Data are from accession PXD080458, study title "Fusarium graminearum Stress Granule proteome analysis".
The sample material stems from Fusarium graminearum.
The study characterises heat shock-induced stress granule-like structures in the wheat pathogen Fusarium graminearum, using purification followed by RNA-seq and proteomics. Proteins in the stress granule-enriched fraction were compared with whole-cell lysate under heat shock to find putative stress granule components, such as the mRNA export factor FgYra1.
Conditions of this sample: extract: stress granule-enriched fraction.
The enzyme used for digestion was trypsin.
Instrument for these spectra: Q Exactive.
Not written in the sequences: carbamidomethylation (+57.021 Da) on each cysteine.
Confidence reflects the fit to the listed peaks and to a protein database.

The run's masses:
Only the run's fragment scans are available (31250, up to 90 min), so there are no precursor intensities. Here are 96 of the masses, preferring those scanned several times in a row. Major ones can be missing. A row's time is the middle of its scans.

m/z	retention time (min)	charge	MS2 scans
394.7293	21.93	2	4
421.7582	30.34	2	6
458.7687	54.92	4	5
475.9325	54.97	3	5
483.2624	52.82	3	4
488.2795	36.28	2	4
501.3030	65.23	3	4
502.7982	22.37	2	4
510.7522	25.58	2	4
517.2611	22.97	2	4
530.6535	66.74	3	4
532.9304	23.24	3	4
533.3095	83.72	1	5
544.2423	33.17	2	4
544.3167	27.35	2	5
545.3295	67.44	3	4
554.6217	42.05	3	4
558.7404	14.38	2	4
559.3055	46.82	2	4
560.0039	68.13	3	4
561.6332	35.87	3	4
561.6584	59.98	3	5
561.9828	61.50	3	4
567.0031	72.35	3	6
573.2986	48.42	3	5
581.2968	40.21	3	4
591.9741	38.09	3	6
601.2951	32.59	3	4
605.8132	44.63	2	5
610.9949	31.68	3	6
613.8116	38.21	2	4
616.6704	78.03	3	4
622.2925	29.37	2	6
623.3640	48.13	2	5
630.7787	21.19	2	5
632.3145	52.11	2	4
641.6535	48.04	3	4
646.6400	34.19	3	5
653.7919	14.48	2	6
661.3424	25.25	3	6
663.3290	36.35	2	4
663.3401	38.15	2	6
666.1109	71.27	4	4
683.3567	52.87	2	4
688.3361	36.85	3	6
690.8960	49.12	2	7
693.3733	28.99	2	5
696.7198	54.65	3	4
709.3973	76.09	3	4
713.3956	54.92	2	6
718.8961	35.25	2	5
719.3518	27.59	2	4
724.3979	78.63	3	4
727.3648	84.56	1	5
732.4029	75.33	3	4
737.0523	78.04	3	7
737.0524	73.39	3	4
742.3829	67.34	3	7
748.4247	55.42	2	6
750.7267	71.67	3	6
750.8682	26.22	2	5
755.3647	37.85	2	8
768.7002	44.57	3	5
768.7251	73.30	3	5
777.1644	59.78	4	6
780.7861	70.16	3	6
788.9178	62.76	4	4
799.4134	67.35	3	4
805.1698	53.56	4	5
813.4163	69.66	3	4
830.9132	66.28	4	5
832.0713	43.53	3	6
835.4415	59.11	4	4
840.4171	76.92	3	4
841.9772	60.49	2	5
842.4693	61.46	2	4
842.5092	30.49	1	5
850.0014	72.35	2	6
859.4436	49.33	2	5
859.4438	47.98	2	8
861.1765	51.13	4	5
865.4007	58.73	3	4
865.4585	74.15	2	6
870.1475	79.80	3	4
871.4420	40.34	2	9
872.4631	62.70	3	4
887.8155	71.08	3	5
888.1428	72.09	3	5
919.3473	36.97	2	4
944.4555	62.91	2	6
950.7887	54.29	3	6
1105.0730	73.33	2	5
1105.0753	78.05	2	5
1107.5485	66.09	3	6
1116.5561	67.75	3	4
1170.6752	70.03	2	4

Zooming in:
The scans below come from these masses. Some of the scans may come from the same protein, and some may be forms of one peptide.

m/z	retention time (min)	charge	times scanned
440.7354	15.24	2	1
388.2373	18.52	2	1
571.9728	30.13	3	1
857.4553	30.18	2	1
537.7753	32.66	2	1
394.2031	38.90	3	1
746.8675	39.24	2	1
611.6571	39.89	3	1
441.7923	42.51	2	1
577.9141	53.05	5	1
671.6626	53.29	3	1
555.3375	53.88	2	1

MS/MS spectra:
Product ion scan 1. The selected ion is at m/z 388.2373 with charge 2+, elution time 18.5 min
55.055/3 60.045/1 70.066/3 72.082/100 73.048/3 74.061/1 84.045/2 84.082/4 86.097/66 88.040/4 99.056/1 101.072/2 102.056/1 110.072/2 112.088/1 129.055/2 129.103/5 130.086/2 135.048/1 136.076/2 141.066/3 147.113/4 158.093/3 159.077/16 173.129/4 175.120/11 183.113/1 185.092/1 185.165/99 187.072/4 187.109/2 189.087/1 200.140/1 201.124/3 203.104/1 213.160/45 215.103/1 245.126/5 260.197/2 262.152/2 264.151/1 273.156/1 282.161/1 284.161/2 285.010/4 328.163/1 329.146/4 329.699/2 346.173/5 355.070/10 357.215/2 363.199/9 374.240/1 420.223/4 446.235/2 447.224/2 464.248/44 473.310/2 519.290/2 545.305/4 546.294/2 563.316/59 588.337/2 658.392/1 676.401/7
What each peak is:
175.120  y1
262.152  y2
363.199  y3
464.248  y4
563.316  y5
282.161  y5++
676.401  y6
213.160  b2
158.093  y1-NH3
245.126  y2-NH3
346.173  y3-NH3
446.235  y4-H2O
447.224  y4-NH3
545.305  y5-H2O
546.294  y5-NH3
273.156  y5-H2O++
658.392  y6-H2O
329.699  y6-H2O++
185.165  a2
173.129  VT-CO internal
183.113  VT-H2O internal
185.092  TT-H2O internal
189.087  TS internal
201.124  VT internal
203.104  TT internal
60.045  imm. S
72.082  imm. V
74.061  imm. T
86.097  imm. L/I
112.088  imm. R-NH3
Shortlist:
* VIVTTSR 0.50
* VLVTTSR 0.50
The I/L forms fit the peaks equally well.
Protein: U3 small nucleolar ribonucleoprotein protein IMP4 (FUG_LOCUS179093, A0A2H3GV67, Gibberella zeae)

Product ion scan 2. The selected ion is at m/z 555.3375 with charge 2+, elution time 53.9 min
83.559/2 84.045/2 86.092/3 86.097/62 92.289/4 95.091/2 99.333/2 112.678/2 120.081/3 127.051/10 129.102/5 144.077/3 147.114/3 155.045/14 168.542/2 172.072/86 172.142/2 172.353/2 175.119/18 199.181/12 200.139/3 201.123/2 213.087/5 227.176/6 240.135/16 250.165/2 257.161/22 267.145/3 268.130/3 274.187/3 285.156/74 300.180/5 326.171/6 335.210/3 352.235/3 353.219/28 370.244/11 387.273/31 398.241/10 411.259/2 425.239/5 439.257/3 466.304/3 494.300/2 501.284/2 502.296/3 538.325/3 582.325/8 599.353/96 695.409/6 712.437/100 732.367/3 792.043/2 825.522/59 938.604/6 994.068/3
What each peak is:
175.119  y1
274.187  y2
387.273  y3
502.296  y4
599.353  y5
300.180  y5++
712.437  y6
825.522  y7
938.604  y8
172.072  b2
285.156  b3
398.241  b4
370.244  y3-NH3
582.325  y5-NH3
695.409  y6-NH3
155.045  b2-NH3
267.145  b3-H2O
268.130  b3-NH3
494.300  b5-NH3
144.077  a2
257.161  a3
199.181  LI-CO internal
213.087  PD internal
227.176  LI internal
326.171  LPD internal
425.239  PDLV internal
439.257  ILPD internal
86.097  imm. L/I
Shortlist:
* GNLILPDLVR 0.99
Protein: U3 small nucleolar ribonucleoprotein protein IMP4 (FUG_LOCUS179093, A0A2H3GV67, Gibberella zeae)

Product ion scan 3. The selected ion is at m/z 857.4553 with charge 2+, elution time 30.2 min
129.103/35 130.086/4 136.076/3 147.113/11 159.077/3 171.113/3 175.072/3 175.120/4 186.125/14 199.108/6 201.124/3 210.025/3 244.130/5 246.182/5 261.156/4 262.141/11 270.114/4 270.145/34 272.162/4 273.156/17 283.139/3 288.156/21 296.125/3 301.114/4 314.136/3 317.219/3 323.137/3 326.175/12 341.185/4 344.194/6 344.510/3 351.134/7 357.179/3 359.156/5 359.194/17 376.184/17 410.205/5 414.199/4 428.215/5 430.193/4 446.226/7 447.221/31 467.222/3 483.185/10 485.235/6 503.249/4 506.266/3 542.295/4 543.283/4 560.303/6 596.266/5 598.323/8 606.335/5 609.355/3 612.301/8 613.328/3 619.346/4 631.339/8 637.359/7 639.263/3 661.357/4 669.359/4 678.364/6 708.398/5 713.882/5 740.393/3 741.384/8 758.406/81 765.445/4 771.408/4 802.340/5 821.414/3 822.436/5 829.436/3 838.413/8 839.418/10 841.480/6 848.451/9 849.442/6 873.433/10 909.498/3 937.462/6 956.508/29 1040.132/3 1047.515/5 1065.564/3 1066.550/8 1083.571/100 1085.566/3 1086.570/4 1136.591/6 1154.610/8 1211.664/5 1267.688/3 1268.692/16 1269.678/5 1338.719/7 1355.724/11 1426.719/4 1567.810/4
What each peak is:
147.113  y1
262.141  y2
376.184  y3
447.221  y4
560.303  y5
661.357  y6
758.406  y7
873.433  y8
1083.571  y10
1211.664  y11
606.335  y11++
1268.692  y12
1355.724  y13
678.364  y13++
713.882  y14++
175.072  b2
288.156  b3
359.194  b4
446.226  b5
503.249  b6
631.339  b7
841.480  b9
956.508  b10
1154.610  b12
1267.688  b13
1338.719  b14
1567.810  b16
129.103  y1-H2O
130.086  y1-NH3
244.130  y2-H2O
359.156  y3-NH3
430.193  y4-NH3
543.283  y5-NH3
740.393  y7-H2O
741.384  y7-NH3
1065.564  y10-H2O
1066.550  y10-NH3
669.359  y13-H2O++
270.145  b3-H2O
341.185  b4-H2O
428.215  b5-H2O
485.235  b6-H2O
613.328  b7-H2O
1136.591  b12-H2O
848.451  precursor-H2O++
159.077  AS internal
171.113  PT-CO internal
186.125  GK internal
199.108  PT internal
201.124  SL internal
272.162  SLA internal
273.156  SGK internal
296.125  DPT-H2O internal
301.114  AND internal
314.136  DPT internal
326.175  PLD internal
344.194  ASGK internal
414.199  IAND internal
612.301  PTIAND internal
637.359  PLDPTI internal
Shortlist:
* SSLASGKPLDPTIANDK 0.99
Protein: U3 small nucleolar ribonucleoprotein protein IMP4 (FUG_LOCUS179093, A0A2H3GV67, Gibberella zeae)

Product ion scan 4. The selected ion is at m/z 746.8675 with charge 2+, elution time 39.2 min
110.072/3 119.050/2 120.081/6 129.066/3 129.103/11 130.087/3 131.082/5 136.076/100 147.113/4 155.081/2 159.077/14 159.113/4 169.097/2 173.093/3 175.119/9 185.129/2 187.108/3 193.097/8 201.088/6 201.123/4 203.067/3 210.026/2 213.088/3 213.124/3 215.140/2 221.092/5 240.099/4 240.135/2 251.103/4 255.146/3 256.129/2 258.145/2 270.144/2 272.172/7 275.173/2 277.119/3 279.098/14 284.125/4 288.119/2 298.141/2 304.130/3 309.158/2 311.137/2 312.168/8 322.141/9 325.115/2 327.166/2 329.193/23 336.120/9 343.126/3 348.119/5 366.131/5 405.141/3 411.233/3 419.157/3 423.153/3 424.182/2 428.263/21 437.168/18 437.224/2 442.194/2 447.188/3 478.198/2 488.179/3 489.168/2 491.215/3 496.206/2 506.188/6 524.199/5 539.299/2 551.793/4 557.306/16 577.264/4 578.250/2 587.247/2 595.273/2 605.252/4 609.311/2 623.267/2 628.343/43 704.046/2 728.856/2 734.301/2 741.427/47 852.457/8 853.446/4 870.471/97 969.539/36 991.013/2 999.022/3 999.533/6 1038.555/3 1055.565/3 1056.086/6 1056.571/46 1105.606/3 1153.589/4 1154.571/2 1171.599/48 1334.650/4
What each peak is:
175.119  y1
272.172  y2
329.193  y3
428.263  y4
557.306  y5
628.343  y6
741.427  y7
870.471  y8
969.539  y9
1056.571  y10
1171.599  y11
1334.650  y12
159.077  b2
322.141  b3
437.168  b4
524.199  b5
623.267  b6
255.146  y2-NH3
312.168  y3-NH3
411.233  y4-NH3
539.299  y5-H2O
852.457  y8-H2O
853.446  y8-NH3
1038.555  y10-H2O
1153.589  y11-H2O
1154.571  y11-NH3
304.130  b3-H2O
419.157  b4-H2O
506.188  b5-H2O
605.252  b6-H2O
734.301  b7-H2O
131.082  a2
496.206  a5
595.273  a6
155.081  GP internal
159.113  SV-CO internal
169.097  SV-H2O internal
173.093  AE-CO internal
185.129  LA internal
187.108  SV internal
193.097  GY-CO internal
201.088  AE internal
203.067  DS internal
221.092  GY internal
251.103  YD-CO internal
279.098  YD internal
336.120  GYD internal
348.119  YDS-H2O internal
366.131  YDS internal
423.153  GYDS internal
136.076  imm. Y
Shortlist:
* TGYDSVELAEVGPR 0.99
Protein: U3 small nucleolar ribonucleoprotein protein IMP4 (FUG_LOCUS179093, A0A2H3GV67, Gibberella zeae)

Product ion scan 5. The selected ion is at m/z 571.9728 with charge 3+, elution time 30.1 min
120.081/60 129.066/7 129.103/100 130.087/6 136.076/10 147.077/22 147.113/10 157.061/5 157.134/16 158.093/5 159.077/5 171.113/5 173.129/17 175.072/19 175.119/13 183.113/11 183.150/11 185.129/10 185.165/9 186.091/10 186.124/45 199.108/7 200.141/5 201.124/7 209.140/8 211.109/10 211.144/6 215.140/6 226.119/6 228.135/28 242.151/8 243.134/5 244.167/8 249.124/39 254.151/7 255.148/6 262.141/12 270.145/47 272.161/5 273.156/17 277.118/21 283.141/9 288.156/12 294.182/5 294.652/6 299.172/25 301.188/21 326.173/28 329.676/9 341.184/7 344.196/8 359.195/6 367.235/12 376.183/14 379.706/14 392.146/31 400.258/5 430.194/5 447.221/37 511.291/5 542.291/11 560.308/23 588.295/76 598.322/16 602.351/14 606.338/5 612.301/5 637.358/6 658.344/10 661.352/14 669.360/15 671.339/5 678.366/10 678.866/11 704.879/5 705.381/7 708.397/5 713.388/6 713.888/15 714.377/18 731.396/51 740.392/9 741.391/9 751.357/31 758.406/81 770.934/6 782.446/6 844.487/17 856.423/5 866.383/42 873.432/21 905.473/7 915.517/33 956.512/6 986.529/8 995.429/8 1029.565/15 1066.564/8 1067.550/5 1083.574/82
The same neutral mass as scan 3, in a different charge state and at about the same time. Recurring here: that scan's y5, y6, y7, y8, y10, y11++, y13++ and y14++.
What each peak is:
147.113  y1
262.141  y2
376.183  y3
447.221  y4
560.308  y5
661.352  y6
758.406  y7
379.706  y7++
873.432  y8
986.529  y9
1083.574  y10
542.291  y10++
606.338  y11++
678.366  y13++
713.888  y14++
175.072  b2
288.156  b3
359.195  b4
956.512  b10
129.103  y1-H2O
130.087  y1-NH3
430.194  y4-NH3
740.392  y7-H2O
741.391  y7-NH3
669.360  y13-H2O++
704.879  y14-H2O++
157.061  b2-H2O
270.145  b3-H2O
341.184  b4-H2O
147.077  a2
254.151  SLA-H2O internal
255.148  SGK-H2O internal
272.161  SLA internal
273.156  SGK internal
299.172  IAN internal
326.173  PLD internal
344.196  ASGK internal
612.301  PTIAND internal
637.358  PLDPTI internal
678.866  y13++ isotope
705.381  y14-H2O++ isotope
Shortlist:
* SSLASGKPLDPTIANDK 0.99
Protein: U3 small nucleolar ribonucleoprotein protein IMP4 (FUG_LOCUS179093, A0A2H3GV67, Gibberella zeae)
Probably co-isolated: FEDYPQMGR/2 at m/z 571.75, with y1 175.119, b2 277.118, b3 392.146, y5 588.295, y6 751.357, y7 866.383, y8 995.429

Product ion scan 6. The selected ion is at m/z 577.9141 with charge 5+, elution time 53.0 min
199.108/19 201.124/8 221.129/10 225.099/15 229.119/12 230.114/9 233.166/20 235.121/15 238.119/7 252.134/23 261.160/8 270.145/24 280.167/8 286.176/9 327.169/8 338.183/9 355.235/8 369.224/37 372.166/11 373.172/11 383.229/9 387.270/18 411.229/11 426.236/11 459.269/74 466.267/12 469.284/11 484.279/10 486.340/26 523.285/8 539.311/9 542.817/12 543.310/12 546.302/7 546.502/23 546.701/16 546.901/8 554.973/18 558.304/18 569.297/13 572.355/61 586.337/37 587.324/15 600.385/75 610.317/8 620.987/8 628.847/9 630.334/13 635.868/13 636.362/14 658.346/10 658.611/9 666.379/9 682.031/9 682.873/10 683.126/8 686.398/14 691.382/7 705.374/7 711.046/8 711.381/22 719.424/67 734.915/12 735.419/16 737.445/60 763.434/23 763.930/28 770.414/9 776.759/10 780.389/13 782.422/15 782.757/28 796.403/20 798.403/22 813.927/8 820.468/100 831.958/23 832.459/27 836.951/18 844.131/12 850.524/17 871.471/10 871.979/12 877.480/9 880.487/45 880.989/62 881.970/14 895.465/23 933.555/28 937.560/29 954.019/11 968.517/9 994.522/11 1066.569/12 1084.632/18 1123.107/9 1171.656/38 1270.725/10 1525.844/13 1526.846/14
What each peak is:
387.270  y3
486.340  y4
600.385  y5
737.445  y6
369.224  y6++
850.524  y7
937.560  y8
469.284  y8++
1084.632  y9
542.817  y9++
1171.656  y10
586.337  y10++
1270.725  y11
635.868  y11++
686.398  y12++
734.915  y13++
1525.844  y14
763.434  y14++
831.958  y15++
554.973  y15+++
880.487  y16++
587.324  y16+++
954.019  y17++
682.031  y18+++
711.046  y19+++
782.422  y21+++
877.480  y24+++
546.302  y25^5
871.471  y16-H2O++
871.979  y16-NH3++
238.119  b3-H2O
523.285  b6-H2O
252.134  PTA-H2O internal
270.145  PTA internal
286.176  TAL internal
338.183  LSH internal
372.166  SHF internal
383.229  PTAL internal
484.279  PTALT internal
546.502  y25^5 isotope
546.701  y25^5 2nd isotope
546.901  y25^5 3rd isotope
735.419  y13++ isotope
763.930  y14++ isotope
782.757  y21+++ isotope
832.459  y15++ isotope
880.989  y16++ isotope
1526.846  y14 isotope
Shortlist:
* GTPTALTLSHFPHGPTVSFSLHNVVLR 0.99
Protein: U3 small nucleolar ribonucleoprotein protein IMP4 (FUG_LOCUS179093, A0A2H3GV67, Gibberella zeae)

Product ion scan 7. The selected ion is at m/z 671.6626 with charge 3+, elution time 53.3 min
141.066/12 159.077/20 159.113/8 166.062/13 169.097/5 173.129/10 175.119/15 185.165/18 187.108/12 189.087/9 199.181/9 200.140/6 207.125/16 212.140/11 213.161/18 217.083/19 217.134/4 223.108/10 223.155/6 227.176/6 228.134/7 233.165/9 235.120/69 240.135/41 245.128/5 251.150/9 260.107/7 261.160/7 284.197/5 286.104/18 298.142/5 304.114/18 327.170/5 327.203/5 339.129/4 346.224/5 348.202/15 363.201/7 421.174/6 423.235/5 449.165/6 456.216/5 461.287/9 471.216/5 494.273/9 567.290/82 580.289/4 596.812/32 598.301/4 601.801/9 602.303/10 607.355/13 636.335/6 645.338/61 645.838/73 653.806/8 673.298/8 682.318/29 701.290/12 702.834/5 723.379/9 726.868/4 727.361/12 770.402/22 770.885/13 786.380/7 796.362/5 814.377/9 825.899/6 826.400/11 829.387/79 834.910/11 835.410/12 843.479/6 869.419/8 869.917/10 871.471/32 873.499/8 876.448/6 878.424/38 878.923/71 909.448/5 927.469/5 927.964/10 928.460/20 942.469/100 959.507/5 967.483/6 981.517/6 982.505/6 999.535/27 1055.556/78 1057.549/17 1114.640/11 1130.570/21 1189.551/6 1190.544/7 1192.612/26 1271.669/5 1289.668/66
What each peak is:
175.119  y1
363.201  y3
567.290  y5
682.318  y6
829.387  y7
942.469  y8
1055.556  y9
1192.612  y10
596.812  y10++
1289.668  y11
645.338  y11++
726.868  y12++
834.910  y14++
878.424  y15++
927.964  y16++
159.077  b2
825.899  b15++
245.128  y2-NH3
1271.669  y11-H2O
636.335  y11-H2O++
826.400  y14-NH3++
869.419  y15-H2O++
869.917  y15-NH3++
141.066  b2-H2O
240.135  b3-H2O
327.170  b4-H2O
159.113  VS-CO internal
169.097  VS-H2O internal
187.108  VS internal
189.087  TS internal
199.181  LI-CO internal
207.125  PH-CO internal
217.083  SE internal
223.155  HL-CO internal
227.176  LI internal
233.165  IF-CO internal
235.120  PH internal
251.150  HL internal
261.160  IF internal
286.104  SES-H2O internal
304.114  SES internal
348.202  PHL internal
421.174  DGFT internal
461.287  PHLI internal
645.838  y11++ isotope
835.410  y14++ isotope
878.923  y15++ isotope
928.460  y16++ isotope
Shortlist:
* GTVSESYPHLIFDGFTSR 0.99
Protein: U3 small nucleolar ribonucleoprotein protein IMP4 (FUG_LOCUS179093, A0A2H3GV67, Gibberella zeae)

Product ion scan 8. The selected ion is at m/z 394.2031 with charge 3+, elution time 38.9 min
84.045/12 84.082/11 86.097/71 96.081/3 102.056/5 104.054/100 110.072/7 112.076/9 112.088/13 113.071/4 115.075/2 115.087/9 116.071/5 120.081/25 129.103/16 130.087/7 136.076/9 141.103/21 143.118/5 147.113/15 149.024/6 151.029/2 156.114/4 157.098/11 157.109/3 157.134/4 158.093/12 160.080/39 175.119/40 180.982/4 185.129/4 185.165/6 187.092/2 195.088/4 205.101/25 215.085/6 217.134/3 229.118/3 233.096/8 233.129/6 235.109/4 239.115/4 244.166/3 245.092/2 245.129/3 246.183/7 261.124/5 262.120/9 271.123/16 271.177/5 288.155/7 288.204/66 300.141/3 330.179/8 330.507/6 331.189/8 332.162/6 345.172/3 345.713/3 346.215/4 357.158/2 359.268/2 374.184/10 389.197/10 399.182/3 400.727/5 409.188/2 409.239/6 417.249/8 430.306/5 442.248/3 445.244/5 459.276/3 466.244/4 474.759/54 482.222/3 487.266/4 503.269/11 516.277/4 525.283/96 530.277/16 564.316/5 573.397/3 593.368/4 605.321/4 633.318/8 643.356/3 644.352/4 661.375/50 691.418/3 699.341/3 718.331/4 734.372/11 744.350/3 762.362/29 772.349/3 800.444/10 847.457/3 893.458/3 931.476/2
What each peak is:
175.119  y1
288.204  y2
417.249  y3
564.316  y4
661.375  y5
331.189  y5++
409.239  y6++
474.759  y7++
525.283  y8++
233.096  b2
157.109  y1-H2O
158.093  y1-NH3
271.177  y2-NH3
643.356  y5-H2O
800.444  y6-NH3
400.727  y6-NH3++
931.476  y7-NH3
466.244  y7-NH3++
516.277  y8-H2O++
215.085  b2-H2O
300.141  b5-H2O++
205.101  a2
217.134  PF-CO internal
245.129  PF internal
389.197  TMR internal
530.277  RPFE internal
84.045  imm. E-H2O
86.097  imm. L/I
102.056  imm. E
104.054  imm. M
112.088  imm. R-NH3
120.081  imm. F
Shortlist:
* MTMRPFEIR 0.99
Protein: U3 small nucleolar ribonucleoprotein protein IMP4 (FUG_LOCUS179093, A0A2H3GV67, Gibberella zeae)

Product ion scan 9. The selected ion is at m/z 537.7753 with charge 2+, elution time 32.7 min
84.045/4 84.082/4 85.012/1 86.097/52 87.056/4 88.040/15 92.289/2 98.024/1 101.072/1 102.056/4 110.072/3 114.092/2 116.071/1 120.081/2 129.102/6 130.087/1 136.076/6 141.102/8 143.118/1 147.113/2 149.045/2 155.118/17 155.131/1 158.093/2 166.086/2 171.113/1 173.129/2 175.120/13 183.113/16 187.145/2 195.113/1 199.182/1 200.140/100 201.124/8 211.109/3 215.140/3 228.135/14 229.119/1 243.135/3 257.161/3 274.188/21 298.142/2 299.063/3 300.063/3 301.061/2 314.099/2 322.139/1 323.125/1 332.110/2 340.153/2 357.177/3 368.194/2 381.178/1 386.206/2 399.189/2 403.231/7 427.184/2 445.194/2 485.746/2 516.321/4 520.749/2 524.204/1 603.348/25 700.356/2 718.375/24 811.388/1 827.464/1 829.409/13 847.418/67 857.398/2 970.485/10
What each peak is:
175.120  y1
274.188  y2
403.231  y3
603.348  y5
718.375  y6
847.418  y7
228.135  b2
357.177  b3
158.093  y1-NH3
257.161  y2-NH3
386.206  y3-NH3
829.409  y7-H2O
211.109  b2-NH3
340.153  b3-NH3
87.056  a1
200.140  a2
173.129  SI-CO internal
183.113  SI-H2O internal
201.124  SI internal
215.140  IE-CO internal
229.119  EV internal
243.135  IE internal
314.099  EDS-H2O internal
332.110  EDS internal
445.194  IEDS internal
84.045  imm. E-H2O
86.097  imm. L/I
88.040  imm. D
102.056  imm. E
Shortlist:
* NIEDSIEVR 0.99
Protein: U3 small nucleolar ribonucleoprotein protein IMP4 (FUG_LOCUS179093, A0A2H3GV67, Gibberella zeae)

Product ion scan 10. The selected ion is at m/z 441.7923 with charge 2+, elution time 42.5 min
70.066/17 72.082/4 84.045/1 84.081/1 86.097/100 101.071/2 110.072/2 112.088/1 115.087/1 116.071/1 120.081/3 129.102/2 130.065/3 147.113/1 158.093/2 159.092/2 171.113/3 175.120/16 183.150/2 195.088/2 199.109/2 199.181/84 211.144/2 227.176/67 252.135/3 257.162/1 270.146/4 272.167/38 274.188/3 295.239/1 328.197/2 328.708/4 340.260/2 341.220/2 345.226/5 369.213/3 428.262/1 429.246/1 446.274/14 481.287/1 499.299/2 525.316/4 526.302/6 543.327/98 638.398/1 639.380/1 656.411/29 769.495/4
What each peak is:
175.120  y1
274.188  y2
345.226  y3
446.274  y4
543.327  y5
272.167  y5++
656.411  y6
328.708  y6++
769.495  y7
227.176  b2
340.260  b3
158.093  y1-NH3
257.162  y2-NH3
328.197  y3-NH3
428.262  y4-H2O
429.246  y4-NH3
525.316  y5-H2O
526.302  y5-NH3
638.398  y6-H2O
639.380  y6-NH3
199.181  a2
171.113  AV internal
183.150  LP-CO internal
199.109  PT internal
211.144  LP internal
252.135  PTA-H2O internal
270.146  PTA internal
369.213  PTAV internal
70.066  imm. P
72.082  imm. V
86.097  imm. L/I
112.088  imm. R-NH3
Shortlist:
* LLLPTAVR 0.99
Protein: U3 small nucleolar ribonucleoprotein protein IMP4 (FUG_LOCUS179093, A0A2H3GV67, Gibberella zeae)

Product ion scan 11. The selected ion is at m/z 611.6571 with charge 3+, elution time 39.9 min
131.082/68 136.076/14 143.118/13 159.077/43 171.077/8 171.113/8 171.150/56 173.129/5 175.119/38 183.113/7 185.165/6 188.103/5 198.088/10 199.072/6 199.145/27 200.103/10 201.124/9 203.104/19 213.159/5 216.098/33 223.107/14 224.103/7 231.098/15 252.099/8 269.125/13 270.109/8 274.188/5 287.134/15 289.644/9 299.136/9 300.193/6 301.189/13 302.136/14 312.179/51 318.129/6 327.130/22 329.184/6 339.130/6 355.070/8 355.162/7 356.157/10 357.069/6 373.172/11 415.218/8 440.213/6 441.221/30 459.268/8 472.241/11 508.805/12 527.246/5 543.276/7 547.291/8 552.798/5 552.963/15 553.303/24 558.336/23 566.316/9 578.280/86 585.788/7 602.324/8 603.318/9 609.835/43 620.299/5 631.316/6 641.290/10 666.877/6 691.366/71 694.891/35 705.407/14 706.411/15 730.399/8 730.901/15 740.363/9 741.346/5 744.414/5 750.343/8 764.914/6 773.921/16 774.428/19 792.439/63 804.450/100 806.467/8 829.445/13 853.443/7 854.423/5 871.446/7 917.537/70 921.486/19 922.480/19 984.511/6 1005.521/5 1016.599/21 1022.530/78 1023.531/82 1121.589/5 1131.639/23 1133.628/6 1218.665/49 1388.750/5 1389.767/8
What each peak is:
175.119  y1
312.179  y2
441.221  y3
578.280  y4
289.644  y4++
691.366  y5
804.450  y6
917.537  y7
459.268  y7++
1016.599  y8
508.805  y8++
1131.639  y9
566.316  y9++
1218.665  y10
609.835  y10++
1388.750  y12
694.891  y12++
730.399  y13++
773.921  y14++
159.077  b2
287.134  b3
764.914  y14-H2O++
829.445  y15-NH3++
269.125  b3-H2O
270.109  b3-NH3
356.157  b4-H2O
131.082  a2
143.118  GL-CO internal
171.113  GL internal
173.129  LS-CO internal
183.113  LS-H2O internal
185.165  VI-CO internal
188.103  QS-CO internal
198.088  QS-H2O internal
200.103  AQ internal
201.124  LS internal
213.159  VI internal
216.098  QS internal
302.136  SDV internal
329.184  SAGL internal
373.172  GLSD internal
415.218  LSDV internal
774.428  y14++ isotope
Shortlist:
* SAQSAGLSDVILLHEHR 0.99
Protein: U3 small nucleolar ribonucleoprotein protein IMP4 (FUG_LOCUS179093, A0A2H3GV67, Gibberella zeae)

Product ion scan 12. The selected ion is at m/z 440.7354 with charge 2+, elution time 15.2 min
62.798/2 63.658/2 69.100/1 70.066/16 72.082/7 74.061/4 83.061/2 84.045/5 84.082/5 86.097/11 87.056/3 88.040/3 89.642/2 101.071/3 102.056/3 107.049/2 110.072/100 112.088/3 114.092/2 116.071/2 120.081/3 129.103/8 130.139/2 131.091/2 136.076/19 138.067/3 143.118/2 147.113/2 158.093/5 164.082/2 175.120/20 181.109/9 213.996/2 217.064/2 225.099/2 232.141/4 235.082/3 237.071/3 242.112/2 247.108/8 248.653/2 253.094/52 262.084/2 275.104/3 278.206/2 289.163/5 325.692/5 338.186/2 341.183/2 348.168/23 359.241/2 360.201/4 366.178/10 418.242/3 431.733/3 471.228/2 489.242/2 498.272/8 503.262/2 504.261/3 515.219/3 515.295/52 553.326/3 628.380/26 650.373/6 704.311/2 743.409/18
What each peak is:
175.120  y1
418.242  y4
515.295  y5
628.380  y6
743.409  y7
253.094  b2
366.178  b3
158.093  y1-NH3
498.272  y5-NH3
235.082  b2-H2O
348.168  b3-H2O
225.099  a2
338.186  a3
431.733  precursor-H2O++
242.112  PGS internal
341.183  PGSV internal
70.066  imm. P
72.082  imm. V
86.097  imm. L/I
88.040  imm. D
110.072  imm. H
112.088  imm. R-NH3
Shortlist:
* HDIPGSVR 0.99
Protein: U3 small nucleolar ribonucleoprotein protein IMP4 (FUG_LOCUS179093, A0A2H3GV67, Gibberella zeae)

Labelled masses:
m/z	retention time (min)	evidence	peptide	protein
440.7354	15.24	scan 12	HDIPGSVR	U3 small nucleolar ribonucleoprotein protein IMP4 (A0A2H3GV67)
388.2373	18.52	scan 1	VIVTTSR (I or L uncertain)	U3 small nucleolar ribonucleoprotein protein IMP4 (A0A2H3GV67)
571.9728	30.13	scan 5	SSLASGKPLDPTIANDK	U3 small nucleolar ribonucleoprotein protein IMP4 (A0A2H3GV67)
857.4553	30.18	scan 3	SSLASGKPLDPTIANDK	U3 small nucleolar ribonucleoprotein protein IMP4 (A0A2H3GV67)
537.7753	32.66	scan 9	NIEDSIEVR	U3 small nucleolar ribonucleoprotein protein IMP4 (A0A2H3GV67)
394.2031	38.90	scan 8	MTMRPFEIR	U3 small nucleolar ribonucleoprotein protein IMP4 (A0A2H3GV67)
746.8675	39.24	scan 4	TGYDSVELAEVGPR	U3 small nucleolar ribonucleoprotein protein IMP4 (A0A2H3GV67)
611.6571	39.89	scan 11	SAQSAGLSDVILLHEHR	U3 small nucleolar ribonucleoprotein protein IMP4 (A0A2H3GV67)
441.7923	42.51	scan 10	LLLPTAVR	U3 small nucleolar ribonucleoprotein protein IMP4 (A0A2H3GV67)
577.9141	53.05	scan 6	GTPTALTLSHFPHGPTVSFSLHNVVLR	U3 small nucleolar ribonucleoprotein protein IMP4 (A0A2H3GV67)
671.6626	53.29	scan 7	GTVSESYPHLIFDGFTSR	U3 small nucleolar ribonucleoprotein protein IMP4 (A0A2H3GV67)
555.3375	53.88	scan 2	GNLILPDLVR	U3 small nucleolar ribonucleoprotein protein IMP4 (A0A2H3GV67)

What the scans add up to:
- Scans 1, 2, 3, 4, 5, 6, 7, 8, 9, 10, 11 and 12: 11 peptides of U3 small nucleolar ribonucleoprotein protein IMP4 (FUG_LOCUS179093, A0A2H3GV67, Gibberella zeae). These scans cover residues 34-50, 88-94, 109-116, 120-199, 233-241 and 248-270 of its 298 residues.